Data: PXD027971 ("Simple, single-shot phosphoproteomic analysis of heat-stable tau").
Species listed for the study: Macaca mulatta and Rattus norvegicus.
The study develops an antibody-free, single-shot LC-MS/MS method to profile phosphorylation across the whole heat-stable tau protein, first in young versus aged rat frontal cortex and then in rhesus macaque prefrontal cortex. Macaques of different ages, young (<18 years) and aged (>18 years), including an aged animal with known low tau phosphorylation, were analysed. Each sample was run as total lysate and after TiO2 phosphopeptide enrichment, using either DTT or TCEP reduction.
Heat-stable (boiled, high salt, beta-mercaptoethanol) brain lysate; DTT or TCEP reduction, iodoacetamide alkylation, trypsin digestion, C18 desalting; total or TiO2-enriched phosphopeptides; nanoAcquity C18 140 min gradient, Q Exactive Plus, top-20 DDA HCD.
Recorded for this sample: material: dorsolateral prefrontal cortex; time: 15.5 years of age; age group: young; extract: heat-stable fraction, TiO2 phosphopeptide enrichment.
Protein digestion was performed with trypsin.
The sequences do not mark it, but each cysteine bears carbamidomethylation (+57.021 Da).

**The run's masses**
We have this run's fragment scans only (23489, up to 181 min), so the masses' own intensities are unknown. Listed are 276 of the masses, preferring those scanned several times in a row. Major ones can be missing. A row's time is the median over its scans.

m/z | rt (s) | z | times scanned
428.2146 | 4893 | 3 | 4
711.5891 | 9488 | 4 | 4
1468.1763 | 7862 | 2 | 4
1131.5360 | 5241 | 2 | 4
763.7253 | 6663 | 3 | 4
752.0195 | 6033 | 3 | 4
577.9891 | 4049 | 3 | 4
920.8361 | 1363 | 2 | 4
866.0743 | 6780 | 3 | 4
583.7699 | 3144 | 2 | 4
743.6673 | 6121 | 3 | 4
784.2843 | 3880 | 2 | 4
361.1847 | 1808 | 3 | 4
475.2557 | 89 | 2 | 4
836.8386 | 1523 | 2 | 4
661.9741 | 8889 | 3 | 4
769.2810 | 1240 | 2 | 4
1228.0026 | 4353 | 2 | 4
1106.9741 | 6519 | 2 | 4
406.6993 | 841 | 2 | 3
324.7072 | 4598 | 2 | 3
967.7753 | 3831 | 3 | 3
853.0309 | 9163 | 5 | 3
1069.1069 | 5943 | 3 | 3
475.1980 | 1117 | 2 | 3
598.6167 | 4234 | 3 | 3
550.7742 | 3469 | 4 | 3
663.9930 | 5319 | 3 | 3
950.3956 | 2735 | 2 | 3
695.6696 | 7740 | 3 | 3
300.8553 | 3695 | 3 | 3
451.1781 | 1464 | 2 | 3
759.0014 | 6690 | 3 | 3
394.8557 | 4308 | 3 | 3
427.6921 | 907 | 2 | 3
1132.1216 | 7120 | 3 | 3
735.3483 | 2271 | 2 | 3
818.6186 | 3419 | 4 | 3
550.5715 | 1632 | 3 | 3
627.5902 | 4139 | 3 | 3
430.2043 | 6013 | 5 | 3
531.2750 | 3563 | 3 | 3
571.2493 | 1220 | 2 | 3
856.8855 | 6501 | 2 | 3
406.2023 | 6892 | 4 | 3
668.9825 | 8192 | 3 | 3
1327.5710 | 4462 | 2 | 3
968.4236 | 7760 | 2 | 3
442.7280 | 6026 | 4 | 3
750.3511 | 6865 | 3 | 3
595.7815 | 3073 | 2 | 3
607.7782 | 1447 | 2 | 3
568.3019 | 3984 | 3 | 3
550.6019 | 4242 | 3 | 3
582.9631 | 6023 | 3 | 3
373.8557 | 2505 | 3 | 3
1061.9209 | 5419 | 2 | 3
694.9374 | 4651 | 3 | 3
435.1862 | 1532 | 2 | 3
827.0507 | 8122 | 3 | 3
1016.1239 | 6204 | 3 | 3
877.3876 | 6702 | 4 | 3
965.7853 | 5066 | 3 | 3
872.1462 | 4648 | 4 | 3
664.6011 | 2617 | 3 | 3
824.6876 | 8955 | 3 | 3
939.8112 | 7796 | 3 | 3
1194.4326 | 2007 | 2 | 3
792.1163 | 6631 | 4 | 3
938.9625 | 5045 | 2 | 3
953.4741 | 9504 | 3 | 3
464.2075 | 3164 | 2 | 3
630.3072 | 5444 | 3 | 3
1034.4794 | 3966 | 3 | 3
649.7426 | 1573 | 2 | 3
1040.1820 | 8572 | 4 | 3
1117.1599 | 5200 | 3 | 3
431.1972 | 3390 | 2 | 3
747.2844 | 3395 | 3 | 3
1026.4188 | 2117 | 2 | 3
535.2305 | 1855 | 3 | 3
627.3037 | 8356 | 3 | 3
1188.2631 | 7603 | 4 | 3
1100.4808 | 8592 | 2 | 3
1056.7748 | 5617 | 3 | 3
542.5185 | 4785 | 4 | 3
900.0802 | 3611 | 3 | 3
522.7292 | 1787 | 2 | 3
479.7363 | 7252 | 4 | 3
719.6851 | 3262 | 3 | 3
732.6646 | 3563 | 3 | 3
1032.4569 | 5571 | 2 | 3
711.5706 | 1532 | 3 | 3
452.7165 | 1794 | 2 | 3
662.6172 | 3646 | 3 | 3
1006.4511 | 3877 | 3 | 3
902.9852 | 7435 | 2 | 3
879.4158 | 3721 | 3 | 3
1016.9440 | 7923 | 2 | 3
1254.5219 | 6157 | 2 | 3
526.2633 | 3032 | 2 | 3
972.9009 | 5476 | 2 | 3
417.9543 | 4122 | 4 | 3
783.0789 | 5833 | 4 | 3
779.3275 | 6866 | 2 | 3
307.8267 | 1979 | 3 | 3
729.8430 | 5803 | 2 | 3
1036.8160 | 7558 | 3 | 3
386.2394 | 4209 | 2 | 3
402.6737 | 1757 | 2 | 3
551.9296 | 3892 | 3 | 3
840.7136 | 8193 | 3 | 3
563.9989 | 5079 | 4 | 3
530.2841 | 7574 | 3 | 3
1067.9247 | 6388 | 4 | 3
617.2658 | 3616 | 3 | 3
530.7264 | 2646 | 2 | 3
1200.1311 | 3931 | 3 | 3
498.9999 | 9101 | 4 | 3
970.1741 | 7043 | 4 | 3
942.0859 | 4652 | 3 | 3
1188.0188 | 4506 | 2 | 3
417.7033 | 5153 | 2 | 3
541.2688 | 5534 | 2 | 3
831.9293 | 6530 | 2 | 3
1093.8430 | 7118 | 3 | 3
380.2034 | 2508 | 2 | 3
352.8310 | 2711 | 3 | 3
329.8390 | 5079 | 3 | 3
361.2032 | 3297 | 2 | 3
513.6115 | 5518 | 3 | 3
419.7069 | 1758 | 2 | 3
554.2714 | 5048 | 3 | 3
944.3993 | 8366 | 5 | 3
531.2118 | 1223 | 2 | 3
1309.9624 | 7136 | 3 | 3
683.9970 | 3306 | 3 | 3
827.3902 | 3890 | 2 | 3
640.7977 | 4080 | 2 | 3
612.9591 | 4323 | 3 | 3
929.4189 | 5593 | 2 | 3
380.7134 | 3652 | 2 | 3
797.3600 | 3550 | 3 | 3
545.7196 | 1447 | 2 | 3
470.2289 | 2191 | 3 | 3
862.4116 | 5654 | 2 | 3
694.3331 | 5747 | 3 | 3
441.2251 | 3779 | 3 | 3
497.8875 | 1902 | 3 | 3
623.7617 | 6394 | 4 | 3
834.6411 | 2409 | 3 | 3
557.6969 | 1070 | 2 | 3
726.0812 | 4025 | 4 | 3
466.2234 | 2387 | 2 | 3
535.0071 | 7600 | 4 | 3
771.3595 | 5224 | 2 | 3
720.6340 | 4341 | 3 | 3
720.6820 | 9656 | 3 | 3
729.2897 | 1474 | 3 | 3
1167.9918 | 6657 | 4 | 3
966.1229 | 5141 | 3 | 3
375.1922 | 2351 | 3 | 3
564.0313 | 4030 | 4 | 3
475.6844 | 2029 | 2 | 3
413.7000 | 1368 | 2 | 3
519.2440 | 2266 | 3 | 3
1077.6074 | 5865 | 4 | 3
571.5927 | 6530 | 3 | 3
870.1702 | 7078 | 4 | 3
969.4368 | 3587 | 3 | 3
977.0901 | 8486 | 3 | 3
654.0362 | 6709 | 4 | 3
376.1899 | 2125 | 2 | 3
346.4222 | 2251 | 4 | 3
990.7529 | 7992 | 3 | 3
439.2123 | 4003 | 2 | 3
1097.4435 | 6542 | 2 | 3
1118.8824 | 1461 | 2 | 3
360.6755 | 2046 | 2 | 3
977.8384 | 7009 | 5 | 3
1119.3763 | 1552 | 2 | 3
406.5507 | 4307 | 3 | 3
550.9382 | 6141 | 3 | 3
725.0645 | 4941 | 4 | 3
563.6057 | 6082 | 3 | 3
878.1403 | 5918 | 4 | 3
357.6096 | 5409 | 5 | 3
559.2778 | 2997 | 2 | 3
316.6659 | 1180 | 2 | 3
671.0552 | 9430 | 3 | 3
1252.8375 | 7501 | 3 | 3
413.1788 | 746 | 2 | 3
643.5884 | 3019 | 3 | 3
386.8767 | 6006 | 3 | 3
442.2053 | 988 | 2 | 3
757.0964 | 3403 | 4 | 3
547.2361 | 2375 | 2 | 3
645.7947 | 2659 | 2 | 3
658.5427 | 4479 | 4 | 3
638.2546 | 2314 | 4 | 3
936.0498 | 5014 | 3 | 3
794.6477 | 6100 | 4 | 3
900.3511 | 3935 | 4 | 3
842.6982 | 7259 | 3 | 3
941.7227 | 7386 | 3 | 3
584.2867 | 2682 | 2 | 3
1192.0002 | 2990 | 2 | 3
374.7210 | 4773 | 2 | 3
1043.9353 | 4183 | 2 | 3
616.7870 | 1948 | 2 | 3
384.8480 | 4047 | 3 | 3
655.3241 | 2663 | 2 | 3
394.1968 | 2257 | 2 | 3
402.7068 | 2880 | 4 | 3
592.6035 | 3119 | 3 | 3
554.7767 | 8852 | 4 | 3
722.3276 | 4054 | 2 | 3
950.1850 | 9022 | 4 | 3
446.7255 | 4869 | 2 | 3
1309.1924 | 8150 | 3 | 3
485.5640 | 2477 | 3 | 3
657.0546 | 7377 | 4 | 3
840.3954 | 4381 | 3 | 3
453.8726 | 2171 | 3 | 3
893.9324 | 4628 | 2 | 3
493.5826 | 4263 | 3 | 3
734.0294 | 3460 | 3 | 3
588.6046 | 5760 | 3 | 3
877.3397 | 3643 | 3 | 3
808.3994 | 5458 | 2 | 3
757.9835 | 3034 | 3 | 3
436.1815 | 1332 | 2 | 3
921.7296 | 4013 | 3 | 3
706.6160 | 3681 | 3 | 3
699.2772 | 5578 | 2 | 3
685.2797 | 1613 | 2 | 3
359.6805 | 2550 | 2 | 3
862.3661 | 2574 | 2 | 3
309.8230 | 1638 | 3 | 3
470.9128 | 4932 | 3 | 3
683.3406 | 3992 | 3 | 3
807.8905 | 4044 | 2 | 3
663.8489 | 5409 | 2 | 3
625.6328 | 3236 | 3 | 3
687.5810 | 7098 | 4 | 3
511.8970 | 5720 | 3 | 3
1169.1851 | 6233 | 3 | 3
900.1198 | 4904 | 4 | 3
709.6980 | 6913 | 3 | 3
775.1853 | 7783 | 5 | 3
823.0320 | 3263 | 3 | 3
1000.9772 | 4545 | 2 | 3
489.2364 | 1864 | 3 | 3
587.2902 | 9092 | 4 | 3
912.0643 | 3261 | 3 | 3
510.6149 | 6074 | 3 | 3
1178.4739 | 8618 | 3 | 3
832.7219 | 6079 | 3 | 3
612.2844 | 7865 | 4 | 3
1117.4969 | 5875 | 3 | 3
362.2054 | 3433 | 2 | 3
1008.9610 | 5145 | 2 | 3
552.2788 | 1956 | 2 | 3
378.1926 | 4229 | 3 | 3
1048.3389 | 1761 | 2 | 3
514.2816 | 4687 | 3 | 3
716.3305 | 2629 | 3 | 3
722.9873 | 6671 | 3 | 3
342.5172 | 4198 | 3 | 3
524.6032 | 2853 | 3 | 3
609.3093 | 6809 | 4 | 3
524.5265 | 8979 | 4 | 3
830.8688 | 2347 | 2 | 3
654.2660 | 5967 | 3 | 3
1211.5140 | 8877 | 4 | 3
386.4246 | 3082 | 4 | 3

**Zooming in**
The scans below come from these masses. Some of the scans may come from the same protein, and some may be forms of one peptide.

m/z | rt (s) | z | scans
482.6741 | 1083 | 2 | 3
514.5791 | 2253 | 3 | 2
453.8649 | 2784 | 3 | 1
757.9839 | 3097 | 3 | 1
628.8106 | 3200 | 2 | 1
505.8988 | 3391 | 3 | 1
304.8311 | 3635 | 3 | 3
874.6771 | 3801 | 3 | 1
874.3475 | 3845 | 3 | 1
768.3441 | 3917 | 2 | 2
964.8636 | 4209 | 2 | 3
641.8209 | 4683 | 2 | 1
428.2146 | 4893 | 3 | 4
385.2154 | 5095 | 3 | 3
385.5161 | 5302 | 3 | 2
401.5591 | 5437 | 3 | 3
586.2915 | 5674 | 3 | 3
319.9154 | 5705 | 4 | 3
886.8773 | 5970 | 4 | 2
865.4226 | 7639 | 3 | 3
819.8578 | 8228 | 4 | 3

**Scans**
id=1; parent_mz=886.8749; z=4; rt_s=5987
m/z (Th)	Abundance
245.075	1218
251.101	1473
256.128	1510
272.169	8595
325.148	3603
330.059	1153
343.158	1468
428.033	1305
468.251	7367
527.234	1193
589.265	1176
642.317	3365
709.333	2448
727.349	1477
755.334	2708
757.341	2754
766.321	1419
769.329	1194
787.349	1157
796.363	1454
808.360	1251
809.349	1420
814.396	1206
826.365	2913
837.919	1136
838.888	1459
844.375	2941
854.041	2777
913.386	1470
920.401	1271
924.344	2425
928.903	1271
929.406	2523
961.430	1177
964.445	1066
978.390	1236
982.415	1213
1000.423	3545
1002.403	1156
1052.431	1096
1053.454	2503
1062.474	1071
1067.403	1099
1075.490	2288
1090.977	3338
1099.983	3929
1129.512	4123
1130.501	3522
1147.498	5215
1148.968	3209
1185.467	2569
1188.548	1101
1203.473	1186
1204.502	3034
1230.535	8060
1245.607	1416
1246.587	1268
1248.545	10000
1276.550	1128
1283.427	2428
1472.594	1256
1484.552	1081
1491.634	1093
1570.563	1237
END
Fragment matches: y4 (468.25) | y6 +SS (642.32) | y7 +D (757.34) | y8 +S[Phospho] (924.34) | y11 +DED (1283.43) | y14 +SSL (1570.56) | y22^2 (1148.97) | y22^3 (766.32) | b8 (755.33) | b9 +A (826.37) | b10 +S (913.39) | b11 +S (1000.42) | b12 +F (1147.50) | b13 +T (1248.55) | b18^2 (844.38) | y11-H3PO4 (1185.47) | y14-H3PO4 (1472.59) | y18-H3PO4^2 (928.90) | y22-H3PO4^2 (1099.98) | b9-H2O (808.36) | b11-H2O (982.42) | b12-H2O (1129.51) | b13-H2O (1230.54) | b20-H2O^2 (929.41) | internal DE (245.08) | internal TPG (256.13) | internal PGTS (343.16)
Potential peptides:
* GEGSSSLHASSFTPGTSPTSVSSLDEDS[Phospho]DSSPSHK (40%)
* GEGSSSLHASSFTPGTSPTSVSS[Phospho]LDEDSDSSPSHK (15%)
* GEGSSSLHASSFTPGTSPTSVS[Phospho]SLDEDSDSSPSHK (15%)
* GEGSSSLHASSFTPGTSPTS[Phospho]VSSLDEDSDSSPSHK (10%)
Source protein: Protein piccolo (PCLO, F7HKA9), if the peptide is right

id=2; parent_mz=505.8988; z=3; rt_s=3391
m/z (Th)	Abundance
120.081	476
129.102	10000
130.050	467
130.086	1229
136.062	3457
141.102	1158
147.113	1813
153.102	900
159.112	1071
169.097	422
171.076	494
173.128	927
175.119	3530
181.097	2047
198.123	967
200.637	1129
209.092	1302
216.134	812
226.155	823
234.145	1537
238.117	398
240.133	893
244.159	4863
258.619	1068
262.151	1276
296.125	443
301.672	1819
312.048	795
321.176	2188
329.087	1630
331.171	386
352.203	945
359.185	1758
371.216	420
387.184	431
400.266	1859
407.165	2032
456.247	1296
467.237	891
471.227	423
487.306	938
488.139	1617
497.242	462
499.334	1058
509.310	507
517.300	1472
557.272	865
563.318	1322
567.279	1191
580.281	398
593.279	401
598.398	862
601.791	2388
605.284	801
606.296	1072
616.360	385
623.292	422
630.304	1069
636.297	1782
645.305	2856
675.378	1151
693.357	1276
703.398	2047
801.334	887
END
Fragment matches: y1 +R (175.12) | y4 +VGR (487.31) | y4^2 (244.16) | y5^2 +D (301.67) | y6^2 +D (359.19) | y10^2 (567.28) | b2 +KS (216.13) | y3-NH3 (371.22) | y11-H3PO4^2 (601.79) | y12-H3PO4^2 (645.31) | b2-H2O (198.12)
Potential peptides:
* KSS[Phospho]TSIDDDVGRR (95%)
Source protein: Protein piccolo (PCLO, F7HKA9)

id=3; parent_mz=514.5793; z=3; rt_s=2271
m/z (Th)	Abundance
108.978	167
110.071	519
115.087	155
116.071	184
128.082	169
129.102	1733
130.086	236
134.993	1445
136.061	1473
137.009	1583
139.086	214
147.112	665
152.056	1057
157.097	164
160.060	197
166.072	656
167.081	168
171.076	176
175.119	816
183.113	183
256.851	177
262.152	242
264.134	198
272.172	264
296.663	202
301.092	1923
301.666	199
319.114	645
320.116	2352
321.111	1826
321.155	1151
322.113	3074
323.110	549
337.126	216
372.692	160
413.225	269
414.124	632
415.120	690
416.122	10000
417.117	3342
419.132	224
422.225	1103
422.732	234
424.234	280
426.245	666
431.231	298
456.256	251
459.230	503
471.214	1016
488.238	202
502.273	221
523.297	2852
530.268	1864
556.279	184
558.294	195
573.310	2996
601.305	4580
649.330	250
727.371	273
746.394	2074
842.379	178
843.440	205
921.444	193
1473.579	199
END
Fragment matches: y1 +R (175.12) | y4 +PPG (426.25) | y5 +P (523.30) | y5^2 (262.15) | y9^2 (471.21) | b5 (459.23) | b6 +A (530.27) | b7 +A (601.31) | y6-H3PO4^2 (296.66) | y8-H3PO4 (746.39) | y9-H3PO4 (843.44) | y9-H3PO4^2 (422.23) | b11-H3PO4 (921.44) | a6 (502.27) | a7 (573.31) | internal PPGS[Phospho] (419.13)
Potential peptides:
* RGSSAAAPPGS[Phospho]PPPGR (99%)
Source protein: Serine/threonine-protein kinase 32C (STK32C, A0A5F8AT80)

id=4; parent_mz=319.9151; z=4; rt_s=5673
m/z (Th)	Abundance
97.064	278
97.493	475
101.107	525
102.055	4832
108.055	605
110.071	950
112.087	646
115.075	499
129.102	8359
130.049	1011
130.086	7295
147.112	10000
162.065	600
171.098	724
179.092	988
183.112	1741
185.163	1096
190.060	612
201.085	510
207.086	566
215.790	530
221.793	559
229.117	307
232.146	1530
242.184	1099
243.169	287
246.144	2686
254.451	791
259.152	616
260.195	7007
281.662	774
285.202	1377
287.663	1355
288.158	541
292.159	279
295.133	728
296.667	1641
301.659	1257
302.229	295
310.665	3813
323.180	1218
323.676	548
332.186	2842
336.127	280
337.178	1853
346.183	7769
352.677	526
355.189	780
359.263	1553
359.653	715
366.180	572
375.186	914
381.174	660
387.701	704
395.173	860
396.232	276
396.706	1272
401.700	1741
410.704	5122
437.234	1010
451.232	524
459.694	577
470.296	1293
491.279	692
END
Fragment matches: y1 +K (147.11) | y2 +L (260.20) | y3 +V (359.26) | b2 +RK (285.20) | b4^2 +S[Phospho]H (295.13) | b5^2 +E (359.65) | b6^2 +A (395.17) | b7^2 +E (459.69) | y1-H2O (129.10) | y1-NH3 (130.09) | y2-H2O (242.18) | y2-NH3 (243.17) | y4-H2O (470.30) | b4-H3PO4 (491.28) | b4-H3PO4^2 (246.14) | b5-H3PO4^2 (310.67) | b6-H3PO4^2 (346.18) | b7-H3PO4^2 (410.70) | internal EA (201.09) | internal EV (229.12) | imm. K (101.11) | imm. E (102.06) | imm. H (110.07) | imm. R-NH3 (112.09)
Potential peptides:
* RKS[Phospho]HEAEVLK (99%)
Source protein: Stathmin (EGK_00403, G7MHQ3)

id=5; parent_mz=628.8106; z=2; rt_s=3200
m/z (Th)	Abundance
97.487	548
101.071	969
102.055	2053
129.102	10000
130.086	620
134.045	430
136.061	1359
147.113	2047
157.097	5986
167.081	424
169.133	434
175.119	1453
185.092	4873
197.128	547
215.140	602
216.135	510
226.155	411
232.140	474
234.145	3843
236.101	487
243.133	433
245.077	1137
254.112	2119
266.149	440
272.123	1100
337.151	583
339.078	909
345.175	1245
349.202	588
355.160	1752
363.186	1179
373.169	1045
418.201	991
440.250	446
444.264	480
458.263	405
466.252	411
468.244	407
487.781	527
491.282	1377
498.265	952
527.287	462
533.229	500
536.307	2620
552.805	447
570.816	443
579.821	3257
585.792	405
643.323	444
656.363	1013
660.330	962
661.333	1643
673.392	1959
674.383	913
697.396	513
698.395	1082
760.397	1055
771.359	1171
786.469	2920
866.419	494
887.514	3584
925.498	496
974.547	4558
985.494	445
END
Fragment matches: y1 +K (147.11) | y2 +S (234.15) | y3 +E (363.19) | y4 +K (491.28) | y6 +S[Phospho]L (771.36) | y8 +TI (985.49) | b2 +SP (185.09) | b3 +S (272.12) | b4 +T (373.17) | y1-H2O (129.10) | y1-NH3 (130.09) | y2-H2O (216.14) | y3-H2O (345.18) | y6-H3PO4 (673.39) | y7-H3PO4 (786.47) | y8-H3PO4 (887.51) | y8-H3PO4^2 (444.26) | y9-H3PO4 (974.55) | y9-H3PO4^2 (487.78) | y10-H3PO4^2 (536.31) | b2-H2O (167.08) | b3-H2O (254.11) | b4-H2O (355.16) | b5-H2O (468.24) | b9-H3PO4 (925.50) | a2 (157.10) | prec-H3PO4^2 (579.82) | internal TI-H2O (197.13) | internal TI (215.14) | internal LKES (458.26) | imm. E (102.06)
Potential peptides:
* SPSTIS[Phospho]LKESK (99%)
Source protein: Protein piccolo (PCLO, F7HKA9)

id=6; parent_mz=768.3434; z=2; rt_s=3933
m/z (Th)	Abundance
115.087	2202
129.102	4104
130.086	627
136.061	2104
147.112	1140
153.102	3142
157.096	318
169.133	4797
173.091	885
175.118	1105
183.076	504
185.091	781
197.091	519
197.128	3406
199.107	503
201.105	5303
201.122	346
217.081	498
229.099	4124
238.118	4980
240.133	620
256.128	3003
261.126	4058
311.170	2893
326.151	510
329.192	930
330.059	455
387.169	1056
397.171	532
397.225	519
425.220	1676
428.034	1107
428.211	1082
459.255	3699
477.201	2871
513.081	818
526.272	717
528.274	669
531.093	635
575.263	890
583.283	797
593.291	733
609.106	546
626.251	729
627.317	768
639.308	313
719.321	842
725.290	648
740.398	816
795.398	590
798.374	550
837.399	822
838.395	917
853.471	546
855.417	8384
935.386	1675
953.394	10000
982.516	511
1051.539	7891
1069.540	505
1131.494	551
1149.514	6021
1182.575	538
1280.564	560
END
Fragment matches: y1 +K (147.11) | y4 +PSQ (459.26) | y5 +S[Phospho] (626.25) | y8 +PTE (953.39) | y8^2 (477.20) | y10 +PV (1149.51) | y10^2 (575.26) | y11 +M (1280.56) | b3 +ASP (256.13) | b4 +M (387.17) | b6 +PV (583.28) | y1-H2O (129.10) | y1-NH3 (130.09) | y5-H3PO4 (528.27) | y8-H3PO4 (855.42) | y8-H2O (935.39) | y8-H3PO4^2 (428.21) | y10-H3PO4 (1051.54) | y10-H2O (1131.49) | y10-H3PO4^2 (526.27) | y11-H3PO4 (1182.58) | b3-H2O (238.12) | internal SP-CO (157.10) | internal PV-CO (169.13) | internal SP (185.09) | internal PV (197.13) | internal PT (199.11) | internal PM-CO (201.11) | internal PM (229.10) | internal PMP (326.15) | internal PMPV (425.22)
Potential peptides:
* ASPMPVPTES[Phospho]PSQK (90%)
Source protein: Protein piccolo (PCLO, F7HKA9)

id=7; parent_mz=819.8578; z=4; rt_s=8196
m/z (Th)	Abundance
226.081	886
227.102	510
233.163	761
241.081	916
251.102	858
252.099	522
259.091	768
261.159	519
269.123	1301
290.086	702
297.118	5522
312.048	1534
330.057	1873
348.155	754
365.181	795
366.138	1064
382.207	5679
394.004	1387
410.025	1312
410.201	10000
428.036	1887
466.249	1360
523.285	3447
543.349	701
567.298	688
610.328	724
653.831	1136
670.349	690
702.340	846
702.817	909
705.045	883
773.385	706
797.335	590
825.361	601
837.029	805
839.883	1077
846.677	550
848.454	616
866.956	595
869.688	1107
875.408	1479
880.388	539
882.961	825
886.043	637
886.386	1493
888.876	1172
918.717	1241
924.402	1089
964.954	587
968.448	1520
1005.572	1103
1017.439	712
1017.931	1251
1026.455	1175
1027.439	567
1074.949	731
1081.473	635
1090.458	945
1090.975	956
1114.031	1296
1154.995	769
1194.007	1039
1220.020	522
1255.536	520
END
Fragment matches: y4 (466.25) | y5 +T (567.30) | y11^2 (702.82) | y15^2 (888.88) | y16^2 +A (924.40) | y18^2 +GE (1017.44) | y19^2 +D (1074.95) | y23^3 (869.69) | y24^3 +F (918.72) | b2 +[Gln->pyro-Glu]-QN (226.08) | b3 +A (297.12) | b4 +L (410.20) | b5 +L (523.29) | b6 +F (670.35) | y11-H3PO4^2 (653.83) | y15-H3PO4^2 (839.88) | y16-H3PO4^2 (875.41) | y18-H3PO4^2 (968.45) | y21-H3PO4^2 (1155.00) | a3 (269.12) | a4 (382.21) | internal LF-CO (233.16) | internal EE-H2O (241.08) | internal EE (259.09) | internal LF (261.16) | internal FAE (348.16)
Potential peptides:
* [Gln->pyro-Glu]-QNALLFAEEEDGEAGAEDKRS[Phospho]QEETPGHR (65%)
* [Gln->pyro-Glu]-QNALLFAEEEDGEAGAEDKRSQEET[Phospho]PGHR (20%)
Source protein: VGF nerve growth factor inducible (VGF, F6QHR1)

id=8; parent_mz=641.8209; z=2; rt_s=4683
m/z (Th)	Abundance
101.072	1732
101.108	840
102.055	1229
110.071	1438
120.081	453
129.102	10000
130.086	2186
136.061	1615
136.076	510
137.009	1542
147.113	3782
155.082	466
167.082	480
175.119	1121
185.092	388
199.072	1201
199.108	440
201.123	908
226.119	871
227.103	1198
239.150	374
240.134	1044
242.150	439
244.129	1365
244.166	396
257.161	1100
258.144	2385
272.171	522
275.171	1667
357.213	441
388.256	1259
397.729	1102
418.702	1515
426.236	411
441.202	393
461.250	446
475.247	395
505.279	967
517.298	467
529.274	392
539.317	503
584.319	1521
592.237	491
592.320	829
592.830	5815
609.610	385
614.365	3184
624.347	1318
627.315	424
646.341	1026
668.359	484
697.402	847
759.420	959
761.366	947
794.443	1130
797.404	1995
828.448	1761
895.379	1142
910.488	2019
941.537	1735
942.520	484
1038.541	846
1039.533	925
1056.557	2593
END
Fragment matches: y1 +K (147.11) | y2 +Q (275.17) | y3 +I (388.26) | y4 +E (517.30) | y5 +E (646.34) | y6 +L (759.42) | b2 +KD (244.13) | b3 +L (357.21) | b7 (895.38) | y1-H2O (129.10) | y1-NH3 (130.09) | y2-H2O (257.16) | y2-NH3 (258.14) | y7-H3PO4 (828.45) | y8-H3PO4 (941.54) | y9-H3PO4 (1056.56) | b2-H2O (226.12) | b2-NH3 (227.10) | b4-H3PO4 (426.24) | b5-H3PO4 (539.32) | b6-H3PO4 (668.36) | b7-H3PO4 (797.40) | b8-H3PO4 (910.49) | b9-H3PO4 (1038.54) | a1 (101.11) | prec-H3PO4^2 (592.83) | internal IQ (242.15) | imm. Q (101.07) | imm. E (102.06)
Potential peptides:
* KDLS[Phospho]LEEIQK (99%)
Source protein: Stathmin (EGK_00403, G7MHQ3) (or a close relative)

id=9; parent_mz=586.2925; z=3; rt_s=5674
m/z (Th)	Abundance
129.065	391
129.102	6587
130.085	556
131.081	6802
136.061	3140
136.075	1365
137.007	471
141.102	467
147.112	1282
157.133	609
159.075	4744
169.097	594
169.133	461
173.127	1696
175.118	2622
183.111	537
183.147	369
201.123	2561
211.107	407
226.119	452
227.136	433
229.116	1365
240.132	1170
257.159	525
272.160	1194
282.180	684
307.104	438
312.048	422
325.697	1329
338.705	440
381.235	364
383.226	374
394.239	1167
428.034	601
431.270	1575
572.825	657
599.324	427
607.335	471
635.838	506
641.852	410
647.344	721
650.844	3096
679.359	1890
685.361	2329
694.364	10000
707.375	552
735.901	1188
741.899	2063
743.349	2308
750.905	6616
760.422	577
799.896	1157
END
Fragment matches: y1 +R (175.12) | y4 +AGK (431.27) | y6 +SE (647.34) | y7 +L (760.42) | y10^2 +LRD (572.83) | y13^2 +SSS[Phospho] (743.35) | y14^2 +L (799.90) | b2 +SA (159.08) | b3 +L (272.16) | y11-H3PO4^2 (607.34) | y12-H3PO4^2 (650.84) | y13-H3PO4^2 (694.36) | y14-H3PO4^2 (750.91) | a2 (131.08) | internal AG (129.07) | internal LS-CO (173.13) | internal LS-H2O (183.11) | internal LS (201.12) | internal DL (229.12) | internal AGK (257.16)
Potential peptides:
* SALSSS[Phospho]LRDLSEAGKR (95%)
* SALSS[Phospho]SLRDLSEAGKR (5%)
Source protein: IQ motif and Sec7 domain ArfGEF 1 (IQSEC1, A0A5F7ZE49)

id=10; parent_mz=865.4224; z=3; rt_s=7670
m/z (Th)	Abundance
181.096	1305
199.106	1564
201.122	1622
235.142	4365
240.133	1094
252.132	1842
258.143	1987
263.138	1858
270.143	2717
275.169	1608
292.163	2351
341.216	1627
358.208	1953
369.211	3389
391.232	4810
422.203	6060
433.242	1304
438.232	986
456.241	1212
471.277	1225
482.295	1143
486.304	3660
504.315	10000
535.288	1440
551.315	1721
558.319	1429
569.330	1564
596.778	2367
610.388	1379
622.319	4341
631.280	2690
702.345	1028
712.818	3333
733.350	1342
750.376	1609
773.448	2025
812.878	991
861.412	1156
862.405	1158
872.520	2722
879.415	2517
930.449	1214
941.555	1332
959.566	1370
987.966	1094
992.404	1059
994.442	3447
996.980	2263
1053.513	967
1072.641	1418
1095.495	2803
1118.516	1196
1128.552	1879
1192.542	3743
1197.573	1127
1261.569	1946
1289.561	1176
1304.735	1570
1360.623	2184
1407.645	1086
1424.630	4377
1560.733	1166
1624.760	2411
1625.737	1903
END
Fragment matches: y2 +QK (275.17) | y3 +M[Oxidation] (422.20) | y4 +I (535.29) | y5 +S (622.32) | y6 +Q (750.38) | y7 +E (879.42) | y8 +D (994.44) | y9 +T (1095.50) | y10 +P (1192.54) | y10^2 (596.78) | b2 +VY (263.14) | b3 +K (391.23) | b4 +L (504.32) | b7 +PTA (773.45) | b8 +V (872.52) | b10 +SL (1072.64) | y2-NH3 (258.14) | y3-CH4SO (358.21) | y5-CH4SO (558.32) | y6-NH3 (733.35) | y7-H2O (861.41) | y7-NH3 (862.41) | y8-CH4SO (930.45) | y10-CH4SO (1128.55) | y11-H3PO4 (1261.57) | y11-H3PO4^2 (631.28) | y12-H3PO4 (1424.63) | y12-H3PO4^2 (712.82) | y14-H3PO4 (1624.76) | y14-H3PO4^2 (812.88) | y18-H3PO4^2 (996.98) | y19-H3PO4^2 (1053.51) | b4-H2O (486.30) | b9-H2O^2 (471.28) | b12-H3PO4 (1304.74) | a2 (235.14) | internal PT-H2O (181.10) | internal PT (199.11) | internal SL (201.12) | internal PTA-H2O (252.13) | internal PTA (270.14) | internal YK (292.16) | internal PTAV (369.21) | internal PTAVS (456.24) | internal PTAVSL (569.33)
Potential peptides:
* VYKLPTAVSLYS[Phospho]PTDEQSIM[Oxidation]QK (99%)
Source protein: Protein piccolo (PCLO, F7HKA9)

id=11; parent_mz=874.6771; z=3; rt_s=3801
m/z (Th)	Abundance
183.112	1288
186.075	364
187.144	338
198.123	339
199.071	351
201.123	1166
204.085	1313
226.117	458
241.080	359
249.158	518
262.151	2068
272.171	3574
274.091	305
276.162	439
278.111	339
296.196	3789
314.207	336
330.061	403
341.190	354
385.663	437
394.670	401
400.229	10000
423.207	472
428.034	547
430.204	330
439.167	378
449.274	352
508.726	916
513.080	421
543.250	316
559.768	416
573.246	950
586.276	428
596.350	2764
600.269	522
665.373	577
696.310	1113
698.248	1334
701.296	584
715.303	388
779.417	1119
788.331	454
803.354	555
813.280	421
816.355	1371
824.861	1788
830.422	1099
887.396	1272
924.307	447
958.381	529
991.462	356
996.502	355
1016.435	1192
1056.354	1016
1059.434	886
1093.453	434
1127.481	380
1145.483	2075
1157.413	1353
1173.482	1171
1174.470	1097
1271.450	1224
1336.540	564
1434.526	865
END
Fragment matches: y3 +PQR (400.23) | y5 +PV (596.35) | y9 (1093.45) | b3 +REH (423.21) | b4 +Y (586.28) | b5 +D (701.30) | b6 +S (788.33) | b6^2 (394.67) | b7 +V (887.40) | b8 +E (1016.44) | b8^2 (508.73) | b9 +E (1145.48) | b9^2 (573.25) | y6-H3PO4 (665.37) | y7-H3PO4 (779.42) | b6-H2O^2 (385.66) | b9-H2O (1127.48)
Potential peptides:
* REHYDSVEESS[Phospho]ESENS[Phospho]PVPQR with an M+1 precursor (45%)
* REHYDSVEES[Phospho]SESENS[Phospho]PVPQR with an M+1 precursor (30%)
* REHYDSVEESSES[Phospho]ENS[Phospho]PVPQR with an M+1 precursor (20%)
Source protein: Protein piccolo (PCLO, F7HKA9)

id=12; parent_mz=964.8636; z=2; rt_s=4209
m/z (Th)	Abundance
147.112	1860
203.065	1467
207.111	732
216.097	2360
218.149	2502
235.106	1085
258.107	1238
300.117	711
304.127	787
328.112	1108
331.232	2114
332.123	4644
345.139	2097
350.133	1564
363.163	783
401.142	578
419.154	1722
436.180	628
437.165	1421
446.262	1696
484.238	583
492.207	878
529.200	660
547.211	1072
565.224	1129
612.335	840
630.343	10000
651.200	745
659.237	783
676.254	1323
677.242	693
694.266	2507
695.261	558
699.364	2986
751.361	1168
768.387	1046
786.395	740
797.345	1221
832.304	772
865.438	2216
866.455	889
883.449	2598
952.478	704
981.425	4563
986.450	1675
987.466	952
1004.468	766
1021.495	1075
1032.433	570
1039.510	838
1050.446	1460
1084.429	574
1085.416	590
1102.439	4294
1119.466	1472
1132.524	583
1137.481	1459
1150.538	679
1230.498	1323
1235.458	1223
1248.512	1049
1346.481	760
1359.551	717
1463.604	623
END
Fragment matches: y1 +K (147.11) | y2 +A (218.15) | y3 +L (331.23) | y4 +D (446.26) | y6 +PS (630.34) | y7 +S[Phospho] (797.35) | y9 +PS (981.43) | y11 +SS[Phospho] (1235.46) | b2 +DS (203.07) | b3 +F (350.13) | b4 +S (437.17) | b5 +Q (565.22) | b6 +E (694.27) | y6-H2O (612.34) | y7-H3PO4 (699.36) | y8-H3PO4 (786.40) | y9-H3PO4 (883.45) | y10-H3PO4 (1050.45) | y11-H3PO4 (1137.48) | y12-H2O (1346.48) | b3-H2O (332.12) | b4-H2O (419.15) | b5-H2O (547.21) | b6-H2O (676.25) | b6-NH3 (677.24) | internal SF-CO (207.11) | internal SQ (216.10) | internal SF (235.11) | internal QE (258.11) | internal PSD (300.12) | internal SQE (345.14) | internal FSQ (363.16) | internal PSDLA (484.24) | internal FSQE (492.21) | internal PSS[Phospho]PSD (651.20)
Potential peptides:
* DSFSQESS[Phospho]PSS[Phospho]PSDLAK (95%)
Source protein: Protein piccolo (PCLO, F7HKA9)

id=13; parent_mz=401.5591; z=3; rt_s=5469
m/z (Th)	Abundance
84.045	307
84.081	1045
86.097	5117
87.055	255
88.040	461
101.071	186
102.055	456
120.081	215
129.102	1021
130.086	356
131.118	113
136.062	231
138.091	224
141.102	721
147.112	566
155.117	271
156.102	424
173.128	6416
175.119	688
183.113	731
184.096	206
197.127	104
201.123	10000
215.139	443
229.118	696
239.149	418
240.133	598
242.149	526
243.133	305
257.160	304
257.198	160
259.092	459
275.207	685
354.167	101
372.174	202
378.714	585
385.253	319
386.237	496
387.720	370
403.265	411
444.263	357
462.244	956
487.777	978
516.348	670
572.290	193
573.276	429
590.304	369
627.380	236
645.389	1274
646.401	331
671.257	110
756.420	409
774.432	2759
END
Fragment matches: y1 +K (147.11) | y2 +K (275.21) | y3 +Q (403.27) | y4 +I (516.35) | y5 +E (645.39) | y6 +E (774.43) | y6^2 (387.72) | y7^2 +L (444.26) | y8^2 +S (487.78) | b2 +DL (229.12) | y1-H2O (129.10) | y1-NH3 (130.09) | y2-H2O (257.20) | y3-H2O (385.25) | y3-NH3 (386.24) | y5-H2O (627.38) | y6-H2O (756.42) | y6-H2O^2 (378.71) | a1 (88.04) | a2 (201.12) | internal LE-CO (215.14) | internal IQ (242.15) | internal LE (243.13) | internal QK (257.16) | internal EE (259.09) | internal LEE-H2O (354.17) | internal LEE (372.17) | imm. E-H2O (84.05) | imm. K-NH3 (84.08) | imm. L/I (86.10) | imm. Q (101.07) | imm. E (102.06)
Potential peptides:
* DLSLEEIQKK (99%)
Source protein: Stathmin (EGK_00403, G7MHQ3) (or a close relative)

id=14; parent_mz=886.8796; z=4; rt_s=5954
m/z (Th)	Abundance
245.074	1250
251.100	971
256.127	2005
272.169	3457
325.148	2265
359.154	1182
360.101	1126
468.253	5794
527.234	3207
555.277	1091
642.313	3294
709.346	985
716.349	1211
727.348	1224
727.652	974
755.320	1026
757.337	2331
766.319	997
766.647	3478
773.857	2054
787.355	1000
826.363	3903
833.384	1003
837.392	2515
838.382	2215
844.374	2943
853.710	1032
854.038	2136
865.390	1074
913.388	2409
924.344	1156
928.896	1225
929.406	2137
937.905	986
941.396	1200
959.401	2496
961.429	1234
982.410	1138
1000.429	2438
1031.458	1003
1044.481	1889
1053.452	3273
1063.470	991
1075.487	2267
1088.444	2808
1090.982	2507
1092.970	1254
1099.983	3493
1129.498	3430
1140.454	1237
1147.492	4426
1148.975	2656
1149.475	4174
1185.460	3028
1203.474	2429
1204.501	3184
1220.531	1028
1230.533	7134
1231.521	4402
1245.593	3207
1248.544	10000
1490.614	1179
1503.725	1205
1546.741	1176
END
Fragment matches: y4 (468.25) | y5 +S (555.28) | y6 +S (642.31) | y7 +D (757.34) | y8 +S (844.37) | y9 +D (959.40) | y10 +E (1088.44) | y11 +D (1203.47) | y14 +SSL (1490.61) | y18^2 (937.91) | y22^2 (1148.98) | y22^3 (766.32) | b8 (755.32) | b9 +A (826.36) | b10 +S (913.39) | b11 +S (1000.43) | b12 +F (1147.49) | b13 +T (1248.54) | y9-H2O (941.40) | y11-H2O (1185.46) | y18-H2O^2 (928.90) | y22-H3PO4^2 (1099.98) | y22-NH3^2 (1140.45) | b11-H2O (982.41) | b12-H2O (1129.50) | b13-H2O (1230.53) | b20-H3PO4^2 (929.41) | internal DE (245.07) | internal TPG (256.13) | internal SSPS (359.15) | internal DED (360.10) | y22^2 13C (1149.48)
Potential peptides:
* GEGSSSLHASSFTPGTS[Phospho]PTSVSSLDEDSDSSPSHK (70%)
* GEGSSSLHASSFTPGT[Phospho]SPTSVSSLDEDSDSSPSHK (10%)
* GEGSSSLHASSFTPGTSPTS[Phospho]VSSLDEDSDSSPSHK (5%)
Source protein: Protein piccolo (PCLO, F7HKA9)

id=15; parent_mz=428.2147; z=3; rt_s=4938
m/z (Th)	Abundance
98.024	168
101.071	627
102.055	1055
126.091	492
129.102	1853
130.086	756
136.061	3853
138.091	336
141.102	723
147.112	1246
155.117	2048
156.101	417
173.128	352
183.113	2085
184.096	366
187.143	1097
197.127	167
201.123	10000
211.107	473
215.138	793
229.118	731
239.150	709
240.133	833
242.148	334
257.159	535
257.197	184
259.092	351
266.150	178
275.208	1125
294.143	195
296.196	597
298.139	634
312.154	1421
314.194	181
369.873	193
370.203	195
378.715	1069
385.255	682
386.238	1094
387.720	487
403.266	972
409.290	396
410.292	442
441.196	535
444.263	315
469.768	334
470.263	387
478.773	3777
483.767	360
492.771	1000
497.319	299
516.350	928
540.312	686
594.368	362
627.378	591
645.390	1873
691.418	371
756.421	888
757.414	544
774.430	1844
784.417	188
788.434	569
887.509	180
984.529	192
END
Compared with scan 13, this peptide measures about 79.97 Da heavier. Shared peaks include scan 13's y1, y2, y3, y4, y5, y6, y6^2 and y7^2.
Fragment matches: y1 +K (147.11) | y2 +K (275.21) | y3 +Q (403.27) | y4 +I (516.35) | y5 +E (645.39) | y6 +E (774.43) | y6^2 (387.72) | y7 +L (887.51) | y7^2 (444.26) | b2 +DL (229.12) | y1-H2O (129.10) | y1-NH3 (130.09) | y2-H2O (257.20) | y3-H2O (385.26) | y3-NH3 (386.24) | y5-H2O (627.38) | y5-H2O^2 (314.19) | y6-H2O (756.42) | y6-NH3 (757.41) | y6-H2O^2 (378.72) | y8-H3PO4^2 (478.77) | b2-H2O (211.11) | b3-H3PO4 (298.14) | a2 (201.12) | internal IQ (242.15) | internal QK (257.16) | internal EE (259.09) | imm. Q (101.07) | imm. E (102.06)
Potential peptides:
* DLS[Phospho]LEEIQKK (99%)
Source protein: Stathmin (EGK_00403, G7MHQ3) (or a close relative)

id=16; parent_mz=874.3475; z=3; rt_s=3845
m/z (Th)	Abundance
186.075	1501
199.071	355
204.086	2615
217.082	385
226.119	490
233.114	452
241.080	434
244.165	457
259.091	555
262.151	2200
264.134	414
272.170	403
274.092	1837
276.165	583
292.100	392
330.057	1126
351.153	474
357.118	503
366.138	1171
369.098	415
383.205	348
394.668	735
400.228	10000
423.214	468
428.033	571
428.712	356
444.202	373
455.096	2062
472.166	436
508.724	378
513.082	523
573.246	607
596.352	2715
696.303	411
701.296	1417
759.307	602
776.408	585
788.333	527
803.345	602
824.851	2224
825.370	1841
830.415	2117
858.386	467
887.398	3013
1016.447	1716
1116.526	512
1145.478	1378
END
Fragment matches: y3 +PQR (400.23) | y5 +PV (596.35) | b3 +REH (423.21) | b5 +YD (701.30) | b5^2 (351.15) | b6 +S (788.33) | b6^2 (394.67) | b7 +V (887.40) | b7^2 (444.20) | b8 +E (1016.45) | b8^2 (508.72) | b9 +E (1145.48) | b9^2 (573.25) | y3-NH3 (383.21) | b13-H3PO4^2 (759.31) | internal ES-H2O (199.07) | internal ES (217.08) | internal PQ (226.12) | internal EE-H2O (241.08) | internal EE (259.09)
Potential peptides:
* REHYDSVEESSES[Phospho]ENS[Phospho]PVPQR (50%)
* REHYDSVEESS[Phospho]ESENS[Phospho]PVPQR (25%)
* REHYDSVEES[Phospho]SESENS[Phospho]PVPQR (15%)
Source protein: Protein piccolo (PCLO, F7HKA9)

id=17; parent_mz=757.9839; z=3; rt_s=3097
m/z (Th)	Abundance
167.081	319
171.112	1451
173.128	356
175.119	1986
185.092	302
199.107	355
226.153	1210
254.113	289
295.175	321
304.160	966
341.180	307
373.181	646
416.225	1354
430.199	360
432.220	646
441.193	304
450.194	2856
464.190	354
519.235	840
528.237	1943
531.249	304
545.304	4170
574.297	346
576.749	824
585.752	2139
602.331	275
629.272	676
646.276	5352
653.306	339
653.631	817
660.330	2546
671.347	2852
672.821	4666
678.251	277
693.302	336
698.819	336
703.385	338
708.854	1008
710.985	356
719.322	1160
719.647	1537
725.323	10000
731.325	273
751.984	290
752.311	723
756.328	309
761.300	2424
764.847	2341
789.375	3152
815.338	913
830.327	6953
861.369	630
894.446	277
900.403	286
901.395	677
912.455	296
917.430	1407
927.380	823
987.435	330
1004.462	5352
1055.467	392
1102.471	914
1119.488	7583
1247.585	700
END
Fragment matches: y1 +R (175.12) | y2 +E (304.16) | y3 +Q (432.22) | y4 +L (545.30) | y5 +D (660.33) | y6 +E (789.38) | y7 +Q (917.43) | y8 +S (1004.46) | y9 +D (1119.49) | y10 +K (1247.59) | y11^2 +P (672.82) | y12^2 +S[Phospho] (756.33) | b3 +TDR (373.18) | b4 +G (430.20) | b5 +T (531.25) | b6 +D (646.28) | b7 +D (761.30) | b12^2 (678.25) | y7-NH3 (900.40) | y8-NH3 (987.44) | y9-NH3 (1102.47) | y13-H3PO4^2 (764.85) | y16-H3PO4^2 (901.40) | b8-H3PO4 (830.33) | b9-H3PO4 (927.38) | b9-H3PO4^2 (464.19) | b10-H3PO4 (1055.47) | b10-H3PO4^2 (528.24) | b11-H3PO4^2 (585.75) | b12-H3PO4^2 (629.27) | b13-H3PO4^2 (693.30) | b15-H3PO4^2 (815.34) | prec-H3PO4^3 (725.32) | prec-H2O^3 (751.98) | prec-NH3^3 (752.31) | internal PK (226.15) | internal PKD (341.18)
Potential peptides:
* TDRGTDDS[Phospho]PKDSQEDLQER (99%)
Source protein: Transcription elongation factor A protein-like 3 (TCEAL3, H9FQJ4)

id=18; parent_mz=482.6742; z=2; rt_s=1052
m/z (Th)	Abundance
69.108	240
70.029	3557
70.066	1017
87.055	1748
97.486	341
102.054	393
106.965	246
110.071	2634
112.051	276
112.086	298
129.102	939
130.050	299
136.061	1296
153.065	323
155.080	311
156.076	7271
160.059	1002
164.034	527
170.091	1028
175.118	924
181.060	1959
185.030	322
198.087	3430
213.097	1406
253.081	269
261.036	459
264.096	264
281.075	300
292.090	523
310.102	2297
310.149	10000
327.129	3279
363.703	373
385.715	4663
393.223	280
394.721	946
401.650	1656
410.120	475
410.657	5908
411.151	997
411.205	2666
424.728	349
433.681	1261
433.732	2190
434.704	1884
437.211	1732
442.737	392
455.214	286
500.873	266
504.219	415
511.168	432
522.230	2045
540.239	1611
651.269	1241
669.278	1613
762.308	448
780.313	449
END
Fragment matches: y1 +H (156.08) | y2 +G (213.10) | y3 +P (310.15) | y5 +ET (540.24) | y6 +E (669.28) | y5-H2O (522.23) | y6-H2O (651.27) | y7-NH3 (780.31) | b2-H3PO4 (198.09) | b3-H3PO4 (327.13) | prec-H3PO4^2 (433.68) | internal PG (155.08) | imm. P (70.07) | imm. E (102.05) | imm. H (110.07)
Potential peptides:
* S[Phospho]QEETPGH (99%)
Source protein: VGF nerve growth factor inducible (VGF, F6QHR1)

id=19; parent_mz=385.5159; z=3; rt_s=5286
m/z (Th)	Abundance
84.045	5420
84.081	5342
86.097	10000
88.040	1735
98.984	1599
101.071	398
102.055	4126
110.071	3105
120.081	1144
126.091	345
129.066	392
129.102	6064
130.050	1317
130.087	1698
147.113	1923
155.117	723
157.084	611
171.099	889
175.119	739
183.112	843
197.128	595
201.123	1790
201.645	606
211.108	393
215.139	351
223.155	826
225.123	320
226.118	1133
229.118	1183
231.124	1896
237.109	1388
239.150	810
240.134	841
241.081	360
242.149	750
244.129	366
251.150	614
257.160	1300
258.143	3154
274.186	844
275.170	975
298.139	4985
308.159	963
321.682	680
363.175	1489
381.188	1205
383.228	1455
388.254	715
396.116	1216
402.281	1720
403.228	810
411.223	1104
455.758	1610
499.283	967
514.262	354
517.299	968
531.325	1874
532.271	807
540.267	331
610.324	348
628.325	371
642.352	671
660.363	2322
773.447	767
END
Against scan 15, the neutral mass is about 128.10 Da lighter. The peaks in common include scan 15's b2 and y1. Moved by the same mass: that scan's y3 to 275.17 (y2 here), y4 to 388.25 (y3 here), y5 to 517.30 (y4 here).
Fragment matches: y1 +K (147.11) | y2 +Q (275.17) | y3 +I (388.25) | y4 +E (517.30) | b2 +DL (229.12) | b3 +S[Phospho] (396.12) | y1-H2O (129.10) | y1-NH3 (130.09) | y2-H2O (257.16) | y2-NH3 (258.14) | y4-H2O (499.28) | y5-H2O (628.33) | b2-H2O (211.11) | b3-H3PO4 (298.14) | b4-H3PO4 (411.22) | b5-H3PO4 (540.27) | a1 (88.04) | a2 (201.12) | imm. E-H2O (84.05) | imm. K-NH3 (84.08) | imm. L/I (86.10) | imm. Q (101.07) | imm. E (102.06)
Potential peptides:
* DLS[Phospho]LEEIQK (99%)
Source protein: Stathmin (EGK_00403, G7MHQ3) (or a close relative)
Likely co-fragmented peptide: DKHIEEVRK/3 at m/z 385.22, with b2 (244.13) | b3 (381.19) | y3 (402.28) | y4 (531.33) | y5 (660.36) | y6 (773.45)

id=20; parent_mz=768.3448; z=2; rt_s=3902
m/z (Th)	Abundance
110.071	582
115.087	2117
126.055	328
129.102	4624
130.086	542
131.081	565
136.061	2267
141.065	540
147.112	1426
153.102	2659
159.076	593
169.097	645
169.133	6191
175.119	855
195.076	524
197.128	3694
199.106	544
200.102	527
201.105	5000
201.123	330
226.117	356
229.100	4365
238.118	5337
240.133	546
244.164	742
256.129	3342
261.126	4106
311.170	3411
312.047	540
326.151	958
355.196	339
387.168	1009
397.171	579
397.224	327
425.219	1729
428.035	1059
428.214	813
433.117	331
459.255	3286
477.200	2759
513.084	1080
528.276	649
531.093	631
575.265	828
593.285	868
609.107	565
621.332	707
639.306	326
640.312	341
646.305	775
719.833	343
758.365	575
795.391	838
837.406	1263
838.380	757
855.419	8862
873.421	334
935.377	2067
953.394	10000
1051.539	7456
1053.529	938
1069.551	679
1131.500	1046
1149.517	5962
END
Same precursor as scan 6. Recurring here: scan 6's b3, b4, y1, y4, y8, y8^2, y10 and y10^2.
Fragment matches: y1 +K (147.11) | y4 +PSQ (459.26) | y8 (953.39) | y8^2 (477.20) | y10 +PV (1149.52) | y10^2 (575.27) | b2 +AS (159.08) | b3 +P (256.13) | b4 +M (387.17) | y1-H2O (129.10) | y1-NH3 (130.09) | y5-H3PO4 (528.28) | y7-H3PO4 (758.37) | y8-H3PO4 (855.42) | y8-H2O (935.38) | y8-H3PO4^2 (428.21) | y10-H3PO4 (1051.54) | y10-H2O (1131.50) | b2-H2O (141.07) | b3-H2O (238.12) | a2 (131.08) | internal PV-CO (169.13) | internal PV (197.13) | internal PT (199.11) | internal PM-CO (201.11) | internal PM (229.10) | internal PMP (326.15) | internal PMPV (425.22)
Potential peptides:
* ASPMPVPTES[Phospho]PSQK (95%)
Source protein: Protein piccolo (PCLO, F7HKA9)

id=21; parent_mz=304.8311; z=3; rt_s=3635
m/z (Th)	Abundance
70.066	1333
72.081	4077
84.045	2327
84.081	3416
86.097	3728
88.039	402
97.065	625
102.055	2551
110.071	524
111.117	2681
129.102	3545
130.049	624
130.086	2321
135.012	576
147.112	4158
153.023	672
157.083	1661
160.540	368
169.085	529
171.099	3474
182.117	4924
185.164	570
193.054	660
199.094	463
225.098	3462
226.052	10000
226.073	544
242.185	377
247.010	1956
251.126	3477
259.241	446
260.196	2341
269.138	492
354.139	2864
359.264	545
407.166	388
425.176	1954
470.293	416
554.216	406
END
Compared with scan 4, the neutral mass is about 364.16 Da lighter. The peaks in common include scan 4's y1, y2 and y3.
Fragment matches: y1 +K (147.11) | y2 +L (260.20) | y3 +V (359.26) | b2 +SH (225.10) | b3 +E (354.14) | b4 +A (425.18) | b5 +E (554.22) | y1-H2O (129.10) | y1-NH3 (130.09) | y2-H2O (242.19) | y4-H2O (470.29) | b4-H2O (407.17) | imm. V (72.08) | imm. E-H2O (84.05) | imm. K-NH3 (84.08) | imm. L/I (86.10) | imm. E (102.06) | imm. H (110.07)
Potential peptides:
* SHEAEVLK (99%)
Source protein: Stathmin (EGK_00403, G7MHQ3)

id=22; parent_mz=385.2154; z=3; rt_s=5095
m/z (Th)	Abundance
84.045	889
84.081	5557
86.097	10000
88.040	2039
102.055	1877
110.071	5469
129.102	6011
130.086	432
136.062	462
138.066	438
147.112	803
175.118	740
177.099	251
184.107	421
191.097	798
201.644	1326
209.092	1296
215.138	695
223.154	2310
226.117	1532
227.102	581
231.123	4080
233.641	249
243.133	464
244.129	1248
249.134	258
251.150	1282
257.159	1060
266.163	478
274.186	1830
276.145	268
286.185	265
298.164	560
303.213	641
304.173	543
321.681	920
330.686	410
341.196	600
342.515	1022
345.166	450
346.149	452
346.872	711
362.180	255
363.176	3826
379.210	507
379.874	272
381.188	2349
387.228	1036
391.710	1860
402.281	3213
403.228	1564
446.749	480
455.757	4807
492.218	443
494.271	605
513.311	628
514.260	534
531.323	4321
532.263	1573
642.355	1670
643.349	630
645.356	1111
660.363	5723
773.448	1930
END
Fragment matches: y1 +K (147.11) | y2 +R (303.21) | y3 +V (402.28) | y3^2 (201.64) | y4 +E (531.32) | y4^2 (266.16) | y5 +E (660.36) | y5^2 (330.69) | y6 +I (773.45) | y6^2 (387.23) | y7^2 +H (455.76) | y7^3 (304.17) | y8^3 +K (346.87) | b2 +DK (244.13) | b3 +H (381.19) | b3^2 (191.10) | b4 +I (494.27) | y1-H2O (129.10) | y1-NH3 (130.09) | y2-NH3 (286.19) | y4-H2O (513.31) | y4-H2O^2 (257.16) | y5-H2O (642.36) | y5-H2O^2 (321.68) | y7-H2O^2 (446.75) | b2-H2O (226.12) | b2-NH3 (227.10) | b3-H2O (363.18) | a1 (88.04) | prec-H2O^3 (379.21) | internal IE-CO (215.14) | internal HI-CO (223.15) | internal IE (243.13) | internal HI (251.15) | internal EEVR (514.26) | imm. E-H2O (84.05) | imm. K-NH3 (84.08) | imm. L/I (86.10) | imm. E (102.06) | imm. H (110.07)
Potential peptides:
* DKHIEEVRK (99%)
Source protein: Stathmin (EGK_00403, G7MHQ3)

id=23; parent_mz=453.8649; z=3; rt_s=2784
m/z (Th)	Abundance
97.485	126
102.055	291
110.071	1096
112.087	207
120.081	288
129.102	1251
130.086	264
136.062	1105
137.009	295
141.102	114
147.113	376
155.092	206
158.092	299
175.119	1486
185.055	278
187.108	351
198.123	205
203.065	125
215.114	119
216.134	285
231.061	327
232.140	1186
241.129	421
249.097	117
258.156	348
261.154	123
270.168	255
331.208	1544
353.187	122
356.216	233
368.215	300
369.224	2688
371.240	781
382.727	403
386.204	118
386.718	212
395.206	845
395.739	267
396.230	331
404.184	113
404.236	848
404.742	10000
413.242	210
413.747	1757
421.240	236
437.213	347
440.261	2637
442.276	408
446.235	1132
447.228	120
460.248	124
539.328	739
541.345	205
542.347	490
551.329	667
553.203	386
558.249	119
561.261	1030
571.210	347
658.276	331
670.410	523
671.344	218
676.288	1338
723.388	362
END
Compared with scan 2, the neutral mass is about 156.10 Da lighter. The peaks in common include that scan's b2 and y1. Shifted by that mass: that scan's y4 to 331.21 (y3 here).
Fragment matches: y1 +R (175.12) | y2 +G (232.14) | y3 +V (331.21) | y4 +D (446.24) | y5 +D (561.26) | y6 +D (676.29) | b2 +KS (216.13) | b5 +S[Phospho]TS (571.21) | y1-NH3 (158.09) | y2-NH3 (215.11) | y6-H2O (658.28) | b2-H2O (198.12) | b4-H3PO4 (386.20) | b5-H2O (553.20) | imm. R-NH3 (112.09)
Potential peptides:
* KSS[Phospho]TSIDDDVGR (60%)
* KSSTS[Phospho]IDDDVGR (15%)
* KSST[Phospho]SIDDDVGR (15%)
* KS[Phospho]STSIDDDVGR (5%)
Source protein: Protein piccolo (PCLO, F7HKA9)

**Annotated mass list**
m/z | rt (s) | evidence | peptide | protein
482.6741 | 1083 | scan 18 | S[Phospho]QEETPGH | VGF
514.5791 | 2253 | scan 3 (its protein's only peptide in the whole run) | RGSSAAAPPGS[Phospho]PPPGR | STK32C (rests on one peptide)
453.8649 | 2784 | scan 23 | KSS[Phospho]TSIDDDVGR (site uncertain) | PCLO
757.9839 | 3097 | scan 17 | TDRGTDDS[Phospho]PKDSQEDLQER | TCEAL3
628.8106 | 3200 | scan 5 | SPSTIS[Phospho]LKESK | PCLO
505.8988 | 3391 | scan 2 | KSS[Phospho]TSIDDDVGRR | PCLO
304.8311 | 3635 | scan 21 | SHEAEVLK | Stathmin (G7MHQ3)
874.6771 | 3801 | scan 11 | REHYDSVEESS[Phospho]ESENS[Phospho]PVPQR with an M+1 precursor (site uncertain) | PCLO
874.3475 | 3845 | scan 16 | REHYDSVEESSES[Phospho]ENS[Phospho]PVPQR (site uncertain) | PCLO
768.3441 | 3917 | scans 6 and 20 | ASPMPVPTES[Phospho]PSQK | PCLO
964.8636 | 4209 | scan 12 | DSFSQESS[Phospho]PSS[Phospho]PSDLAK | PCLO
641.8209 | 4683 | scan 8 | KDLS[Phospho]LEEIQK | Stathmin (G7MHQ3) (or a close relative)
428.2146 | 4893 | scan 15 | DLS[Phospho]LEEIQKK | Stathmin (G7MHQ3) (or a close relative)
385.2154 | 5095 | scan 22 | DKHIEEVRK | Stathmin (G7MHQ3)
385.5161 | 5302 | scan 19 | DLS[Phospho]LEEIQK | Stathmin (G7MHQ3) (or a close relative)
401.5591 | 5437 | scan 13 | DLSLEEIQKK | Stathmin (G7MHQ3) (or a close relative)
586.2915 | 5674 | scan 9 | SALSSS[Phospho]LRDLSEAGKR (site uncertain) | IQSEC1
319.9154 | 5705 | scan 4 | RKS[Phospho]HEAEVLK | Stathmin (G7MHQ3)
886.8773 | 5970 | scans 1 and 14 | GEGSSSLHASSFTPGTS[Phospho]PTSVSSLDEDSDSSPSHK (site uncertain) | PCLO
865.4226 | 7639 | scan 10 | VYKLPTAVSLYS[Phospho]PTDEQSIM[Oxidation]QK | PCLO
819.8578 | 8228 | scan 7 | [Gln->pyro-Glu]-QNALLFAEEEDGEAGAEDKRS[Phospho]QEETPGHR (site uncertain) | VGF

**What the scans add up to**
- Scans 2, 5, 6, 10, 11, 12, 14, 16, 20 and 23: 8 peptides of Protein piccolo (PCLO, F7HKA9). These scans cover residues 129-139, 1112-1125, 1373-1389, 1485-1505, 1592-1604, 1692-1726 and 1861-1882 of its 5181 residues. Scan 1 may belong here too.
- Scans 4, 8, 13, 15, 19, 21 and 22: 6 peptides of Stathmin (EGK_00403, G7MHQ3). These scans cover residues 42-52, 60-69 and 126-134 of its 148 residues. 3 of the peptides could also come from a close relative.
- Scans 7 and 18: 2 peptides of VGF nerve growth factor inducible (VGF, F6QHR1). These scans cover residues 400-428 of its 615 residues.